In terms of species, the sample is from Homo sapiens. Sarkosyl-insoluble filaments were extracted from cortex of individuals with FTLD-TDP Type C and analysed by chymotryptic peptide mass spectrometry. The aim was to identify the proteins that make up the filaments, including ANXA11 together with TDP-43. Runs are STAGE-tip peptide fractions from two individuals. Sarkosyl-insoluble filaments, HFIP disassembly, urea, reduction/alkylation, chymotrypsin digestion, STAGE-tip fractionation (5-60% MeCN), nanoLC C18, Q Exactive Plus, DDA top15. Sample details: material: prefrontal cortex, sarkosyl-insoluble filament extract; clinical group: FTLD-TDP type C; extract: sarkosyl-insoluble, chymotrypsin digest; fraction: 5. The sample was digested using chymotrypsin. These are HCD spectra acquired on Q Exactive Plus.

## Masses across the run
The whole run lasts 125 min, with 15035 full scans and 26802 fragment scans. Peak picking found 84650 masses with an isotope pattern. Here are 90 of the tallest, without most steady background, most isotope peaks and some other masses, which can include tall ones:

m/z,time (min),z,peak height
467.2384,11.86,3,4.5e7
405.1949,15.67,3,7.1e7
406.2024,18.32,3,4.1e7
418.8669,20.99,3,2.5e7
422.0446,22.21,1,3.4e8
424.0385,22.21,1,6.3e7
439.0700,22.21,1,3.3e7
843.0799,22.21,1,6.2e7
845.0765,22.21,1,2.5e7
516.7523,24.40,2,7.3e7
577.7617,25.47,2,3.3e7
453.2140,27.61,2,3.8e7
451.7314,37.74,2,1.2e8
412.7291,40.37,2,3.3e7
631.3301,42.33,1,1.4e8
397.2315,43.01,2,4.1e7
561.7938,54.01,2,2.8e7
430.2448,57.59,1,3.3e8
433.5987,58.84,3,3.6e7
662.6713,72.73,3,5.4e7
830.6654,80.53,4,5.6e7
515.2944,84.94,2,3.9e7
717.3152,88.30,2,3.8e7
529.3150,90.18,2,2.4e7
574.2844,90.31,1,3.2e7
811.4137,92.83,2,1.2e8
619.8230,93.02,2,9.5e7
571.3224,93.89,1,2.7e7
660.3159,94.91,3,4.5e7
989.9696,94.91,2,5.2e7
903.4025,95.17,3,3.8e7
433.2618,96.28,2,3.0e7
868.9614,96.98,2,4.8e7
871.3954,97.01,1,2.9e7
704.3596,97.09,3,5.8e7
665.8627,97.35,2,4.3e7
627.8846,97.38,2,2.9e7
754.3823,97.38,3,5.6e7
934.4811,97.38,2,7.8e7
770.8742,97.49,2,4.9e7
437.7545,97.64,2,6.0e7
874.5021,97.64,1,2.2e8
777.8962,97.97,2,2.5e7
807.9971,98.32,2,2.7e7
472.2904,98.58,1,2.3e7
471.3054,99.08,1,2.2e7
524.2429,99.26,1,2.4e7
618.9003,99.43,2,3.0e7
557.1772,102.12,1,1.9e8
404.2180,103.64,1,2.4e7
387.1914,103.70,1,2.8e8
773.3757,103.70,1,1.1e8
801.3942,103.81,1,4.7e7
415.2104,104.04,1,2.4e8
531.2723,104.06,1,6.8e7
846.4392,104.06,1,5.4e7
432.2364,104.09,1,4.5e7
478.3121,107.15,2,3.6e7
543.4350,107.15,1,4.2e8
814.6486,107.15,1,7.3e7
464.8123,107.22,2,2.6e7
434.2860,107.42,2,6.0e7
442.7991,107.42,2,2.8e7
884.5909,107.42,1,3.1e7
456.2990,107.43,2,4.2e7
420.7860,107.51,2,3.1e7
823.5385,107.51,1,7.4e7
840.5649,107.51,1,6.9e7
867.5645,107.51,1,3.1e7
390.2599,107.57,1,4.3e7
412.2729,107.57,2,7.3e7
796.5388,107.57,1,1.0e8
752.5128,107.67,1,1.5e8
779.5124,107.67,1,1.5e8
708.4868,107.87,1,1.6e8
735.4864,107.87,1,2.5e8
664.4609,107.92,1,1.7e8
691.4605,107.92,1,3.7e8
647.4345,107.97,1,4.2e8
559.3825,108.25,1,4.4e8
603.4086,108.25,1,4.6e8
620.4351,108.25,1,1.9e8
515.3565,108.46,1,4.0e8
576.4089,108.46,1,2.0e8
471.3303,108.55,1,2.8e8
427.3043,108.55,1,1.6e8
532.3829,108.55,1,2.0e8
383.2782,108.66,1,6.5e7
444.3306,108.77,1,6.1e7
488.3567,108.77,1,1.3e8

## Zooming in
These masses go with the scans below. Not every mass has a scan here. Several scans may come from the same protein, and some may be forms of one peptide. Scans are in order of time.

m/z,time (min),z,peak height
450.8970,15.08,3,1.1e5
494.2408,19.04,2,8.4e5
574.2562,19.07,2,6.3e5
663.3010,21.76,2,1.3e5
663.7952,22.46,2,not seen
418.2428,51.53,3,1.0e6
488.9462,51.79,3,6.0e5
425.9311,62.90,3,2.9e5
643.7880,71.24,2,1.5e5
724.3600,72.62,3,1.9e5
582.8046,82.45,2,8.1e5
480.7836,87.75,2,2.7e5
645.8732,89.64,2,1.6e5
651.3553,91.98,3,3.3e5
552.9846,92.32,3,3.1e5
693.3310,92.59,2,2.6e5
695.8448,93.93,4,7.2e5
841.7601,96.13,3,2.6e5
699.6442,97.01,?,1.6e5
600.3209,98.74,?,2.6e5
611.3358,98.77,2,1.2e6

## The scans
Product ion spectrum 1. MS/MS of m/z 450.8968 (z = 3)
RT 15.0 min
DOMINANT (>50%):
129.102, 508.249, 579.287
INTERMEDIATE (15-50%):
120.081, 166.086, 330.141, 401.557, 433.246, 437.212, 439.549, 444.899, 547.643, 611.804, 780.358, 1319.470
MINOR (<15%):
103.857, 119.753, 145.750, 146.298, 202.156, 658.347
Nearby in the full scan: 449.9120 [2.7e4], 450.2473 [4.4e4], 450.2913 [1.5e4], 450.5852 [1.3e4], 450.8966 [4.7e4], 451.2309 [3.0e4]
Match: KKDAQSNAARDF [99%]
Source protein: ATP-dependent RNA helicase A (DHX9, Q08211)
Assignments: 120.081 (imm(F)); 129.102 (b_2++); 166.086 (y_1); 330.141 (QSN internal); 437.212 (y_3); 444.899 (precursor-H2O+++); 508.249 (y_4); 579.287 (y_5); 658.347 (b_6); 780.358 (y_7)

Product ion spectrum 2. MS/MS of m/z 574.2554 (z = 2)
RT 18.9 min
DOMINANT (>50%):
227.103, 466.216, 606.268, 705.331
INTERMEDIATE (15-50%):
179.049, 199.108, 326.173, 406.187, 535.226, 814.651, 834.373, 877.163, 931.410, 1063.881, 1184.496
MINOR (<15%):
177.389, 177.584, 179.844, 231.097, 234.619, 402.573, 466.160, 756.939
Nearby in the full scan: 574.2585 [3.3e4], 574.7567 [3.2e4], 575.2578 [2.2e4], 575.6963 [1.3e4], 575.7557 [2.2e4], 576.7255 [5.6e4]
Match: ESPEVAERAC[+57.0215] [99%]
Source protein: Heterogeneous nuclear ribonucleoprotein M (HNRNPM, P52272)
Assignments: 179.049 (y_1); 199.108 (PE-CO internal); 227.103 (PE internal); 406.187 (y_3); 466.216 (y_8++); 535.226 (y_4); 606.268 (y_5); 705.331 (y_6); 834.373 (y_7)

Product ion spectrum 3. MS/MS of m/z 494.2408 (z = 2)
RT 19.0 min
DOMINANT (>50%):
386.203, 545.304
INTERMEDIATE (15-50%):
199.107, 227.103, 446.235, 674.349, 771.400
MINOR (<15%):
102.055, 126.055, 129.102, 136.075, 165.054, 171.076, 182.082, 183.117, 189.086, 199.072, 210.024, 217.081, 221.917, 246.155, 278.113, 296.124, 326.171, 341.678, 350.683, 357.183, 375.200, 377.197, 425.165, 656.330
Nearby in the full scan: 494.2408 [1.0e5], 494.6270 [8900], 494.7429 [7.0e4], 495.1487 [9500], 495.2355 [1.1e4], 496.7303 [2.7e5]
Compared with scan 2, the neutral mass is about 160.03 Da lighter. The two peak together, so the shorter may have broken off the longer in the ion source. Shifted by that mass: scan 2's y_3 to 246.155 (y_2 here), y_4 to 375.200 (y_3 here), y_5 to 446.235 (y_4 here), y_6 to 545.304 (y_5 here), y_7 to 674.349 (y_6 here).
Match: ESPEVAERA [99%]
Source protein: Heterogeneous nuclear ribonucleoprotein M (HNRNPM, P52272)
Assignments: 102.055 (a_1); 189.086 (a_2); 199.072 (b_2-H2O); 199.107 (PE-CO internal); 217.081 (b_2); 227.103 (PE internal); 246.155 (y_2); 296.124 (b_3-H2O); 326.171 (PEV internal); 375.200 (y_3); 377.197 (y_7-H2O++); 386.203 (y_7++); 425.165 (b_4-H2O); 446.235 (y_4); 545.304 (y_5); 656.330 (y_6-H2O); 674.349 (y_6); 771.400 (y_7)

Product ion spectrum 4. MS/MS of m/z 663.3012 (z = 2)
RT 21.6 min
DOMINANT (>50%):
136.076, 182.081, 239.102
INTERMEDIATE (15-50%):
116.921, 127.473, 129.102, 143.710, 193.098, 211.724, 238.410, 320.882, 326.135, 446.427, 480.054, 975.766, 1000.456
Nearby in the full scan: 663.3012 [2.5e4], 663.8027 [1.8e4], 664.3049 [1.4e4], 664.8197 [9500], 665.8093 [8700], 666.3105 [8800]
Match: KAENNSEVGASGY [90%]
Source protein: ATP-dependent RNA helicase A (DHX9, Q08211)
Assignments: 136.076 (imm(Y)); 182.081 (y_1); 239.102 (y_2); 326.135 (y_3); 1000.456 (b_10)

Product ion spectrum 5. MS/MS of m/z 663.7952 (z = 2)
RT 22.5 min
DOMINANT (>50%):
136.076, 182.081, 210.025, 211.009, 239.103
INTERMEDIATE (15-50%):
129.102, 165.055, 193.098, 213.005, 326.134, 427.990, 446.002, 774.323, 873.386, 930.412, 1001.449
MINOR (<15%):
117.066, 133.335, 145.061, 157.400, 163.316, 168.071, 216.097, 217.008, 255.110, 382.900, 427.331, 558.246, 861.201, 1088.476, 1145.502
Compared with scan 4, this peptide measures about 0.99 Da heavier. Recurring here: that scan's y_1, y_2 and y_3. Moved by the same mass: that scan's b_10 to 1001.449.
Match: KAENN[+0.9840]SEVGASGY [55%]; or KAEN[+0.9840]NSEVGASGY [45%]
The fragments leave the site open.
Source protein: ATP-dependent RNA helicase A (DHX9, Q08211)
Assignments for the leading candidate: 117.066 (SG-CO internal); 136.076 (imm(Y)); 145.061 (SG internal); 182.081 (y_1); 216.097 (GAS internal); 239.103 (y_2); 326.134 (y_3); 558.246 (b_5); 774.323 (b_7); 873.386 (b_8); 930.412 (b_9); 1001.449 (b_10); 1088.476 (b_11); 1145.502 (b_12)

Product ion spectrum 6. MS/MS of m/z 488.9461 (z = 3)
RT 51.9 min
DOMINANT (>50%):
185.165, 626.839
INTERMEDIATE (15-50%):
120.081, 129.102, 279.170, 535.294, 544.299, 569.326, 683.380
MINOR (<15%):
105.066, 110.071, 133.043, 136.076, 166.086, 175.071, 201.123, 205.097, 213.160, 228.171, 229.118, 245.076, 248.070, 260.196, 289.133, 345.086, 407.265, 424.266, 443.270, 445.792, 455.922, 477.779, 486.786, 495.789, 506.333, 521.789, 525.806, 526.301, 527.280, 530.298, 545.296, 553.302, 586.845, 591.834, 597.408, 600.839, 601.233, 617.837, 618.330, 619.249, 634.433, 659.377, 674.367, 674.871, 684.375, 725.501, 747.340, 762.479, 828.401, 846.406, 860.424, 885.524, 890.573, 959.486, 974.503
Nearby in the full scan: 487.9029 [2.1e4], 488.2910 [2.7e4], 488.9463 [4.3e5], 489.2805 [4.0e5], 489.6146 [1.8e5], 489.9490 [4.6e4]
Match: VIDSC[+57.0215]KQKVKLF [99%]
Source protein: ATP-dependent RNA helicase A (DHX9, Q08211)
Assignments: 120.081 (imm(F)); 133.043 (imm(C(cam))); 166.086 (y_1); 185.165 (a_2); 201.123 (ID-CO internal); 213.160 (b_2); 228.171 (KV internal); 229.118 (ID internal); 248.070 (SC[+57.0215] internal); 279.170 (y_2); 289.133 (C[+57.0215]K internal); 407.265 (y_3); 445.792 (y_7++); 455.922 (y_11+++); 506.333 (y_4); 525.806 (y_8++); 569.326 (y_9++); 617.837 (y_10-H2O++); 618.330 (y_10-NH3++); 626.839 (y_10++); 634.433 (y_5); 674.871 (y_11-NH3++); 683.380 (y_11++); 762.479 (y_6); 890.573 (y_7)

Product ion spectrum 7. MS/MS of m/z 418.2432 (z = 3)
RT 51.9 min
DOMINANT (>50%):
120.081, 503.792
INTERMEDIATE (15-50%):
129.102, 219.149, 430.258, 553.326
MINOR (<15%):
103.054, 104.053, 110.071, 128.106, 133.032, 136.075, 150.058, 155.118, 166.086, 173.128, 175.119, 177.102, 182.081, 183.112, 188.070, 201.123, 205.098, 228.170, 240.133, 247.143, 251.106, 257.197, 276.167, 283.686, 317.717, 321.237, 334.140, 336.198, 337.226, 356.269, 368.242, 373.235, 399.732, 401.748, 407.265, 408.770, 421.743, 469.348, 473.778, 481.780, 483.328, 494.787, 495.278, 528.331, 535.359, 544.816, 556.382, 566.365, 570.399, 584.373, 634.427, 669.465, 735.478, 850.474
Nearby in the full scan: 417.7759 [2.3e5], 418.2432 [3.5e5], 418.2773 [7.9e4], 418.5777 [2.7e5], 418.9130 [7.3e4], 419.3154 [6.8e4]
Match: FVFGEKIRTR [99%]
Source protein: ATP-dependent RNA helicase A (DHX9, Q08211)
Assignments: 120.081 (imm(F)); 175.119 (y_1); 177.102 (FG-CO internal); 205.098 (FG internal); 219.149 (a_2); 247.143 (b_2); 276.167 (y_2); 334.140 (FGE internal); 336.198 (y_8+++); 337.226 (y_5++); 401.748 (y_6++); 421.743 (y_7-NH3++); 430.258 (y_7++); 494.787 (y_8-H2O++); 495.278 (y_8-NH3++); 503.792 (y_8++); 544.816 (y_9-NH3++); 553.326 (y_9++)

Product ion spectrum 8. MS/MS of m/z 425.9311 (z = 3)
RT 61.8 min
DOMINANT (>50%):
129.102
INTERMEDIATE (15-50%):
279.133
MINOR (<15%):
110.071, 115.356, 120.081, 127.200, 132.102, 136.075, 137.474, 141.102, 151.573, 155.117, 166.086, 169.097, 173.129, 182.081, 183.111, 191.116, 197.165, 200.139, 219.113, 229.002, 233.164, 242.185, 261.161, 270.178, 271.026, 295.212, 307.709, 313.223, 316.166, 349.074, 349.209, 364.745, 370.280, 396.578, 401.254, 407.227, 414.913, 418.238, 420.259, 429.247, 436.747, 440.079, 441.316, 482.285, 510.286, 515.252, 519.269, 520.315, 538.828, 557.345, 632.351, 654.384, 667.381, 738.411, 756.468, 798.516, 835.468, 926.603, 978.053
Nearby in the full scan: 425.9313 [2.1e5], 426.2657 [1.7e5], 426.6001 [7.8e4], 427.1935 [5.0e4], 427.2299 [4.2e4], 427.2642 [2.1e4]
Match: AKLKPAFIKPY [99%]
Source protein: Trifunctional enzyme subunit beta, mitochondrial (HADHB, P55084)
Assignments: 120.081 (imm(F)); 136.075 (imm(Y)); 182.081 (y_1); 183.111 (b_2-NH3); 200.139 (b_2); 279.133 (y_2); 295.212 (b_3-H2O); 313.223 (b_3); 316.166 (PAF internal); 370.280 (KLK internal); 407.227 (y_3); 418.238 (y_7++); 420.259 (precursor-NH3+++); 429.247 (PAFI internal); 441.316 (b_4); 482.285 (y_8++); 520.315 (y_4); 538.828 (y_9++); 557.345 (PAFIK internal); 667.381 (y_5); 738.411 (y_6); 756.468 (b_7); 835.468 (y_7)

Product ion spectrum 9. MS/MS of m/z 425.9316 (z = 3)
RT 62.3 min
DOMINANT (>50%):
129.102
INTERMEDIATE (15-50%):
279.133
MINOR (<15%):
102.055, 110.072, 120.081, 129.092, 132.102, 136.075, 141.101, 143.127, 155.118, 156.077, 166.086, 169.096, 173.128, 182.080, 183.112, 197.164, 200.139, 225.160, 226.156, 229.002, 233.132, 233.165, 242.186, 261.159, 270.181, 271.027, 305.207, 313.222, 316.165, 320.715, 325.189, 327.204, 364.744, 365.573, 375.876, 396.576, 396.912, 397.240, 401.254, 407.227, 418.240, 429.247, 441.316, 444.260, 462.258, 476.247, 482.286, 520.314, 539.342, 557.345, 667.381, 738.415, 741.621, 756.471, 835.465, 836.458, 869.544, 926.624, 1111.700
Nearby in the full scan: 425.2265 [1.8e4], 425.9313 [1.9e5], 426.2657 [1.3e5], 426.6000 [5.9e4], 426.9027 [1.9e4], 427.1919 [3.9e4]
The same precursor as scan 8. Shared peaks include that scan's y_2, y_3, y_4, y_5, y_6, y_7, y_7++ and y_8++.
Match: AKLKPAFIKPY [99%]
Source protein: Trifunctional enzyme subunit beta, mitochondrial (HADHB, P55084)
Assignments: 120.081 (imm(F)); 136.075 (imm(Y)); 182.080 (y_1); 183.112 (b_2-NH3); 200.139 (b_2); 279.133 (y_2); 305.207 (b_6++); 313.222 (b_3); 316.165 (PAF internal); 407.227 (y_3); 418.240 (y_7++); 429.247 (PAFI internal); 441.316 (b_4); 444.260 (KPAF internal); 482.286 (y_8++); 520.314 (y_4); 539.342 (b_10-NH3++); 557.345 (PAFIK internal); 667.381 (y_5); 738.415 (y_6); 756.471 (b_7); 835.465 (y_7); 869.544 (b_8)

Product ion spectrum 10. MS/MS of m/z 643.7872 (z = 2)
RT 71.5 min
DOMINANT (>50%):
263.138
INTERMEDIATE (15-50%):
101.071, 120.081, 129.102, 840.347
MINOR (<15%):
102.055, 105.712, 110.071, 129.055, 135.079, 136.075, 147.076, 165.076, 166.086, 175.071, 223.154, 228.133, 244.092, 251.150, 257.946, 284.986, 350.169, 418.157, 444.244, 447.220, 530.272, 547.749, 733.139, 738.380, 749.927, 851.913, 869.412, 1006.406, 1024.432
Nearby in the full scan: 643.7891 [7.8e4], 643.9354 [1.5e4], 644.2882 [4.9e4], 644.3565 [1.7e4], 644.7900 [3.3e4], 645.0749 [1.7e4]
Match: SSQDMKYPSPF [99%]
Source protein: ATP-dependent RNA helicase A (DHX9, Q08211)
Assignments: 101.071 (imm(Q)); 120.081 (imm(F)); 136.075 (imm(Y)); 147.076 (a_2); 166.086 (y_1); 175.071 (b_2); 244.092 (QD internal); 263.138 (y_2); 350.169 (y_3); 418.157 (b_4); 447.220 (y_4); 547.749 (y_9-H2O++); 738.380 (y_6); 840.347 (b_7); 869.412 (y_7); 1024.432 (b_9)

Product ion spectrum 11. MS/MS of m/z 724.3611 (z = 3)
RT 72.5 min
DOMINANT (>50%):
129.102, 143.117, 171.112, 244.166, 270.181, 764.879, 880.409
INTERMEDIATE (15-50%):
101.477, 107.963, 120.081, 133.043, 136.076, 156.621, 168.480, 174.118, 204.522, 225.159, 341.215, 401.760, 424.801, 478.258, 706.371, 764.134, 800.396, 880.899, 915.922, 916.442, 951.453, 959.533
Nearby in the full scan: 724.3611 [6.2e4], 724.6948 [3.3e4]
Match: GLVAAC[+57.0215]AAGGQGHAMIVEAYPK [90%]
Source protein: Trifunctional enzyme subunit beta, mitochondrial (HADHB, P55084)
Assignments: 129.102 (y_1-H2O); 133.043 (imm(C(cam))); 136.076 (imm(Y)); 143.117 (a_2); 171.112 (b_2); 244.166 (y_2); 270.181 (b_3); 341.215 (b_4); 478.258 (y_4); 706.371 (y_6); 764.879 (y_15++); 800.396 (y_16++); 880.409 (y_17++); 915.922 (y_18++); 951.453 (y_19++)

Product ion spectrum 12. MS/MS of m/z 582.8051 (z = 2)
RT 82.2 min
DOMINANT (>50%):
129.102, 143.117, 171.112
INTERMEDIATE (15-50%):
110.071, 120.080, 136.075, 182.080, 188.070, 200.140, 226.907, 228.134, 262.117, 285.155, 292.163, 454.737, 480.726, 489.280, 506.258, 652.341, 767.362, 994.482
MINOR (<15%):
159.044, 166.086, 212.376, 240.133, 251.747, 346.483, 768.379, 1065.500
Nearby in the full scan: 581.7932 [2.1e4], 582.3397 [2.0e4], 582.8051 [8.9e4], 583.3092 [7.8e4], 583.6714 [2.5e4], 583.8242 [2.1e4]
Match: VANLDYKVGW [99%]
Source protein: Heterogeneous nuclear ribonucleoprotein M (HNRNPM, P52272)
Assignments: 136.075 (imm(Y)); 143.117 (a_2); 171.112 (b_2); 200.140 (NL-CO internal); 228.134 (NL internal); 262.117 (y_2); 285.155 (b_3); 292.163 (YK internal); 489.280 (y_4); 506.258 (DYKV internal); 652.341 (y_5); 767.362 (y_6); 994.482 (y_8)

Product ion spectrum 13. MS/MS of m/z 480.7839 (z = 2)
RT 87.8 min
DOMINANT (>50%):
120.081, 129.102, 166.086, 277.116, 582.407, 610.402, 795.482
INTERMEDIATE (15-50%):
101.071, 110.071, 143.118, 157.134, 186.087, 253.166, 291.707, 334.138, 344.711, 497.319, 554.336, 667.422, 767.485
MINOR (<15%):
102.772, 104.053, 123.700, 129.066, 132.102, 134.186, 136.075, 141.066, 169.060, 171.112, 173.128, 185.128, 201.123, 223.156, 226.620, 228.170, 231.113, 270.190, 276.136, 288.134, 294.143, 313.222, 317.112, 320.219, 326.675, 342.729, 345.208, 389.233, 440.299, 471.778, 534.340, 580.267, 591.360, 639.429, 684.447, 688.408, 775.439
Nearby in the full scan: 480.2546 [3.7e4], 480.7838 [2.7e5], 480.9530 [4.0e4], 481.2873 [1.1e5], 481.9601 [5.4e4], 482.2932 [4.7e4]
Match: LRLGGIGQF [95%]
Source protein: ATP-dependent RNA helicase A (DHX9, Q08211)
Assignments: 101.071 (imm(Q)); 120.081 (imm(F)); 143.118 (LG-CO internal); 166.086 (y_1); 171.112 (LG internal); 186.087 (GQ internal); 253.166 (b_2-NH3); 270.190 (b_2); 276.136 (y_2-H2O); 277.116 (y_2-NH3); 294.143 (y_2); 334.138 (y_3-NH3); 440.299 (b_4); 471.778 (precursor-H2O++); 497.319 (b_5); 582.407 (a_6); 610.402 (b_6); 639.429 (a_7); 667.422 (b_7); 767.485 (a_8); 795.482 (b_8)

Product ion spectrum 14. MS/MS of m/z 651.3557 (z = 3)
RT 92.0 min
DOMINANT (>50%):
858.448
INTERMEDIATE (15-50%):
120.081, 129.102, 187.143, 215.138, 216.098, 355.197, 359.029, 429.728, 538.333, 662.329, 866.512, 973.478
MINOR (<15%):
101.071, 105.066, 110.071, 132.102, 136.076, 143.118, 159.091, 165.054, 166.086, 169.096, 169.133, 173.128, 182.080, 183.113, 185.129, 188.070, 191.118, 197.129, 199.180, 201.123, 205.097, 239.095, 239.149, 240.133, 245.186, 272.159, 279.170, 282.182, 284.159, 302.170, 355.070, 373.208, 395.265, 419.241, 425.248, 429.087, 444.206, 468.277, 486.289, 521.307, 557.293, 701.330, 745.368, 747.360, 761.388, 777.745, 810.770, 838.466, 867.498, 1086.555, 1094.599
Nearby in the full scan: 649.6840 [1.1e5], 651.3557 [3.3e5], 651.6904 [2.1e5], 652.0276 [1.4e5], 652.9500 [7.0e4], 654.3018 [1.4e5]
Match: KQPAIISQLDPVNERML [99%]
Source protein: ATP-dependent RNA helicase A (DHX9, Q08211)
Assignments: 101.071 (imm(Q)); 120.081 (b_2-H2O++); 132.102 (y_1); 169.096 (b_3-NH3++); 169.133 (PV-CO internal); 173.128 (IS-CO internal); 183.113 (IS-H2O internal); 185.129 (AI internal); 197.129 (PV internal); 201.123 (IS internal); 216.098 (SQ internal); 239.149 (b_2-H2O); 240.133 (b_2-NH3); 282.182 (PAI internal); 395.265 (PAII internal); 419.241 (y_3); 425.248 (b_4); 429.728 (y_7++); 444.206 (SQLD internal); 521.307 (b_5-NH3); 538.333 (b_5); 662.329 (y_5); 761.388 (y_6); 858.448 (y_7); 866.512 (b_8); 973.478 (y_8); 1086.555 (y_9); 1094.599 (b_10)

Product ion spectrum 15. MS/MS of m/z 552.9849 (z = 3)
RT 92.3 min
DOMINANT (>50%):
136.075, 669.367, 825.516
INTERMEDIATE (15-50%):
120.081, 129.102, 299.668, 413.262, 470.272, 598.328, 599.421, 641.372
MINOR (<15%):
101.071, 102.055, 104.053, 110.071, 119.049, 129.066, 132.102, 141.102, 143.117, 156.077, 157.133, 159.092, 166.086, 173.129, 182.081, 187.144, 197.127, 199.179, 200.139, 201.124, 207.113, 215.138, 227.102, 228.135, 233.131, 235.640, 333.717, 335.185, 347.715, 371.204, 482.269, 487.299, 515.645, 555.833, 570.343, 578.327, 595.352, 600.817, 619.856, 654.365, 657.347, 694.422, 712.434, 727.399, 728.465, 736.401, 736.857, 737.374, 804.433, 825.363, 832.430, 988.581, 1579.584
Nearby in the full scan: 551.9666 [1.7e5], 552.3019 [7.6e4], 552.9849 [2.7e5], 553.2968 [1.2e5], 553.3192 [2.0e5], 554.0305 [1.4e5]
Match: RDVVQAYPEVRIVL [99%]
Source protein: ATP-dependent RNA helicase A (DHX9, Q08211)
Assignments: 101.071 (imm(Q)); 102.055 (imm(E)); 132.102 (y_1); 136.075 (imm(Y)); 200.139 (VQ-CO internal); 227.102 (PE internal); 228.135 (VQ internal); 235.640 (b_4++); 299.668 (b_5++); 335.185 (b_6++); 371.204 (b_3); 413.262 (y_7++); 470.272 (b_4); 482.269 (PEVR internal); 595.352 (PEVRI internal); 598.328 (b_5); 599.421 (y_5); 641.372 (a_6); 657.347 (b_11++); 669.367 (b_6); 694.422 (PEVRIV internal); 728.465 (y_6); 804.433 (a_7); 825.516 (y_7); 832.430 (b_7); 988.581 (y_8)

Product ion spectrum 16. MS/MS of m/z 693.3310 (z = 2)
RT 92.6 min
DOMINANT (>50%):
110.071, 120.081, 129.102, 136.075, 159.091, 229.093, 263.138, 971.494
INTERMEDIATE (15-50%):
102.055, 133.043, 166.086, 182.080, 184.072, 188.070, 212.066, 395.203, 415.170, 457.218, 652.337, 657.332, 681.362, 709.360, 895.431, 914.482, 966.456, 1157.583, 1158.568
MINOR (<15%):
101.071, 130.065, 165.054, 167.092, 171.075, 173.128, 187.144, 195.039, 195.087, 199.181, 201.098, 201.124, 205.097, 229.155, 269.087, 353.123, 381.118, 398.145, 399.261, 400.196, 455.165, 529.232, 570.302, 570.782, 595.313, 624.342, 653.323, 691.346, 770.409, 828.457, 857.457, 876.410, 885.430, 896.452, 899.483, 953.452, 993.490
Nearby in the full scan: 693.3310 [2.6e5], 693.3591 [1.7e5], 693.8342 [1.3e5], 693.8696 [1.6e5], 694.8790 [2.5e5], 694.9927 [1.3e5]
Match: NNWGGSLSLGHPF [99%]
Source protein: Trifunctional enzyme subunit beta, mitochondrial (HADHB, P55084)
Assignments: 110.071 (imm(H)); 120.081 (imm(F)); 159.091 (imm(W)); 166.086 (y_1); 167.092 (GH-CO internal); 173.128 (SL-CO internal); 195.087 (GH internal); 201.098 (a_2); 201.124 (SL internal); 212.066 (b_2-NH3); 229.093 (b_2); 263.138 (y_2); 395.203 (SLGH internal); 398.145 (b_3-NH3); 400.196 (y_3); 415.170 (b_3); 455.165 (b_4-NH3); 457.218 (y_4); 570.302 (y_5); 657.332 (y_6); 770.409 (y_7); 857.457 (y_8); 896.452 (y_9-H2O); 971.494 (y_10); 1157.583 (y_11)

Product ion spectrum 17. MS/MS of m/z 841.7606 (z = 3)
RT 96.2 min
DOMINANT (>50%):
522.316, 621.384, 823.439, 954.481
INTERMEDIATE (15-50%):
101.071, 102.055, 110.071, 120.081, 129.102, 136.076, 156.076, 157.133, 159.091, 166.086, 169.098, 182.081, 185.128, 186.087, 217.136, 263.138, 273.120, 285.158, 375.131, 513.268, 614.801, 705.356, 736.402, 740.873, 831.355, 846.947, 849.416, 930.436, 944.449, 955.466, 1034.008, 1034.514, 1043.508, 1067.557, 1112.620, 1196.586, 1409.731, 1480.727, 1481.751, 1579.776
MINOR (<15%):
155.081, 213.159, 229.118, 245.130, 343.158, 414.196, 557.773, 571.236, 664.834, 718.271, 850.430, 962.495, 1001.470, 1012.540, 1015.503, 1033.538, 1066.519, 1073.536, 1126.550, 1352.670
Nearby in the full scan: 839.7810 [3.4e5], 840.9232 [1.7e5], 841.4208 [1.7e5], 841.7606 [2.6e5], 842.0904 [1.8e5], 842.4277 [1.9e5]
Match: IASGQC[+57.0215]DVIVAGGVELMSDVPIRH [99%]
Source protein: Trifunctional enzyme subunit beta, mitochondrial (HADHB, P55084)
Assignments: 101.071 (imm(Q)); 102.055 (imm(E)); 110.071 (imm(H)); 156.076 (y_1); 157.133 (a_2); 185.128 (b_2); 186.087 (GQ internal); 213.159 (VI internal); 217.136 (LM-CO internal); 229.118 (VE internal); 245.130 (LM internal); 343.158 (GGVE internal); 375.131 (C[+57.0215]DV internal); 522.316 (y_4); 621.384 (y_5); 705.356 (y_13++); 736.402 (y_6); 740.873 (y_14++); 823.439 (y_7); 831.355 (b_8); 846.947 (y_16++); 944.449 (b_9); 954.481 (y_8); 1034.008 (y_19++); 1034.514 (y_19++ isotope); 1043.508 (b_10); 1067.557 (y_9); 1126.550 (y_21++); 1196.586 (y_10); 1352.670 (y_12); 1409.731 (y_13); 1480.727 (y_14)

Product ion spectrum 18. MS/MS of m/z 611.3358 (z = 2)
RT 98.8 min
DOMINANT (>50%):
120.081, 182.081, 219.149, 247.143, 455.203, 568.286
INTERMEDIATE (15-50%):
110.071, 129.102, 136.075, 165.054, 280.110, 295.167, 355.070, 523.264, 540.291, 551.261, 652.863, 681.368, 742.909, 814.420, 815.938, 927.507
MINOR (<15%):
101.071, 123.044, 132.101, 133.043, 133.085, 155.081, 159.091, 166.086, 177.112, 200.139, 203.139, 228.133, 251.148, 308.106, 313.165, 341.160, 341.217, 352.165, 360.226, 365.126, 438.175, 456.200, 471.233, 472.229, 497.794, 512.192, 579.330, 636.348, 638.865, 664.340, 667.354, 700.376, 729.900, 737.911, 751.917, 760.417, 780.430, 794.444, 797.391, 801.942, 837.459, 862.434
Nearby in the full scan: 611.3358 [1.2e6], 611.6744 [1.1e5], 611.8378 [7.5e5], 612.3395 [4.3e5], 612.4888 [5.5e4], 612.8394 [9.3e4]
Match: VFLPGWNLIY [99%]
Source protein: ATP-dependent RNA helicase A (DHX9, Q08211)
Assignments: 120.081 (imm(F)); 136.075 (imm(Y)); 159.091 (imm(W)); 182.081 (y_1); 219.149 (a_2); 247.143 (b_2); 295.167 (y_2); 341.160 (PGW internal); 341.217 (NLI internal); 360.226 (b_3); 455.203 (PGWN internal); 471.233 (GWNL internal); 568.286 (PGWNL internal); 681.368 (PGWNLI internal); 700.376 (b_6); 797.391 (b_7-NH3); 814.420 (b_7); 862.434 (y_7); 927.507 (b_8)

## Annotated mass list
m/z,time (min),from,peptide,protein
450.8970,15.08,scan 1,KKDAQSNAARDF,DHX9
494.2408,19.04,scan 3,ESPEVAERA,HNRNPM
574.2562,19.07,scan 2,ESPEVAERAC[+57.0215],HNRNPM
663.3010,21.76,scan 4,KAENNSEVGASGY,DHX9
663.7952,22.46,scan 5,KAENN[+0.9840]SEVGASGY (site uncertain),DHX9
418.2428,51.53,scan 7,FVFGEKIRTR,DHX9
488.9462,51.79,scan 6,VIDSC[+57.0215]KQKVKLF,DHX9
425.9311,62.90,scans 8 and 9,AKLKPAFIKPY,HADHB
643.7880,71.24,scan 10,SSQDMKYPSPF,DHX9
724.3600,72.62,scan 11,GLVAAC[+57.0215]AAGGQGHAMIVEAYPK,HADHB
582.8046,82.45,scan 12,VANLDYKVGW,HNRNPM
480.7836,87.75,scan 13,LRLGGIGQF,DHX9
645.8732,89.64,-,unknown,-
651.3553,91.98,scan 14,KQPAIISQLDPVNERML,DHX9
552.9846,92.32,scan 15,RDVVQAYPEVRIVL,DHX9
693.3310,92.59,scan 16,NNWGGSLSLGHPF,HADHB
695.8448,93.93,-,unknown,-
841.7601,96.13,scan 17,IASGQC[+57.0215]DVIVAGGVELMSDVPIRH,HADHB
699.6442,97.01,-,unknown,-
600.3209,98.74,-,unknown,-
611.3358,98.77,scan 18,VFLPGWNLIY,DHX9

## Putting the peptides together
- Scans 1, 4, 5, 6, 7, 10, 13, 14, 15 and 18: 9 peptides of ATP-dependent RNA helicase A (DHX9, Q08211). These scans cover residues 54-65, 120-132, 528-541, 655-664, 728-739, 808-816, 1032-1052 and 1116-1132 of its 1270 residues.
- Scans 2, 3 and 12: 3 peptides of Heterogeneous nuclear ribonucleoprotein M (HNRNPM, P52272). These scans cover residues 208-217 and 700-709 of its 730 residues.
- Scans 8, 9, 11, 16 and 17: 4 peptides of Trifunctional enzyme subunit beta, mitochondrial (HADHB, P55084). These scans cover residues 152-175, 290-300, 418-430 and 453-474 of its 474 residues.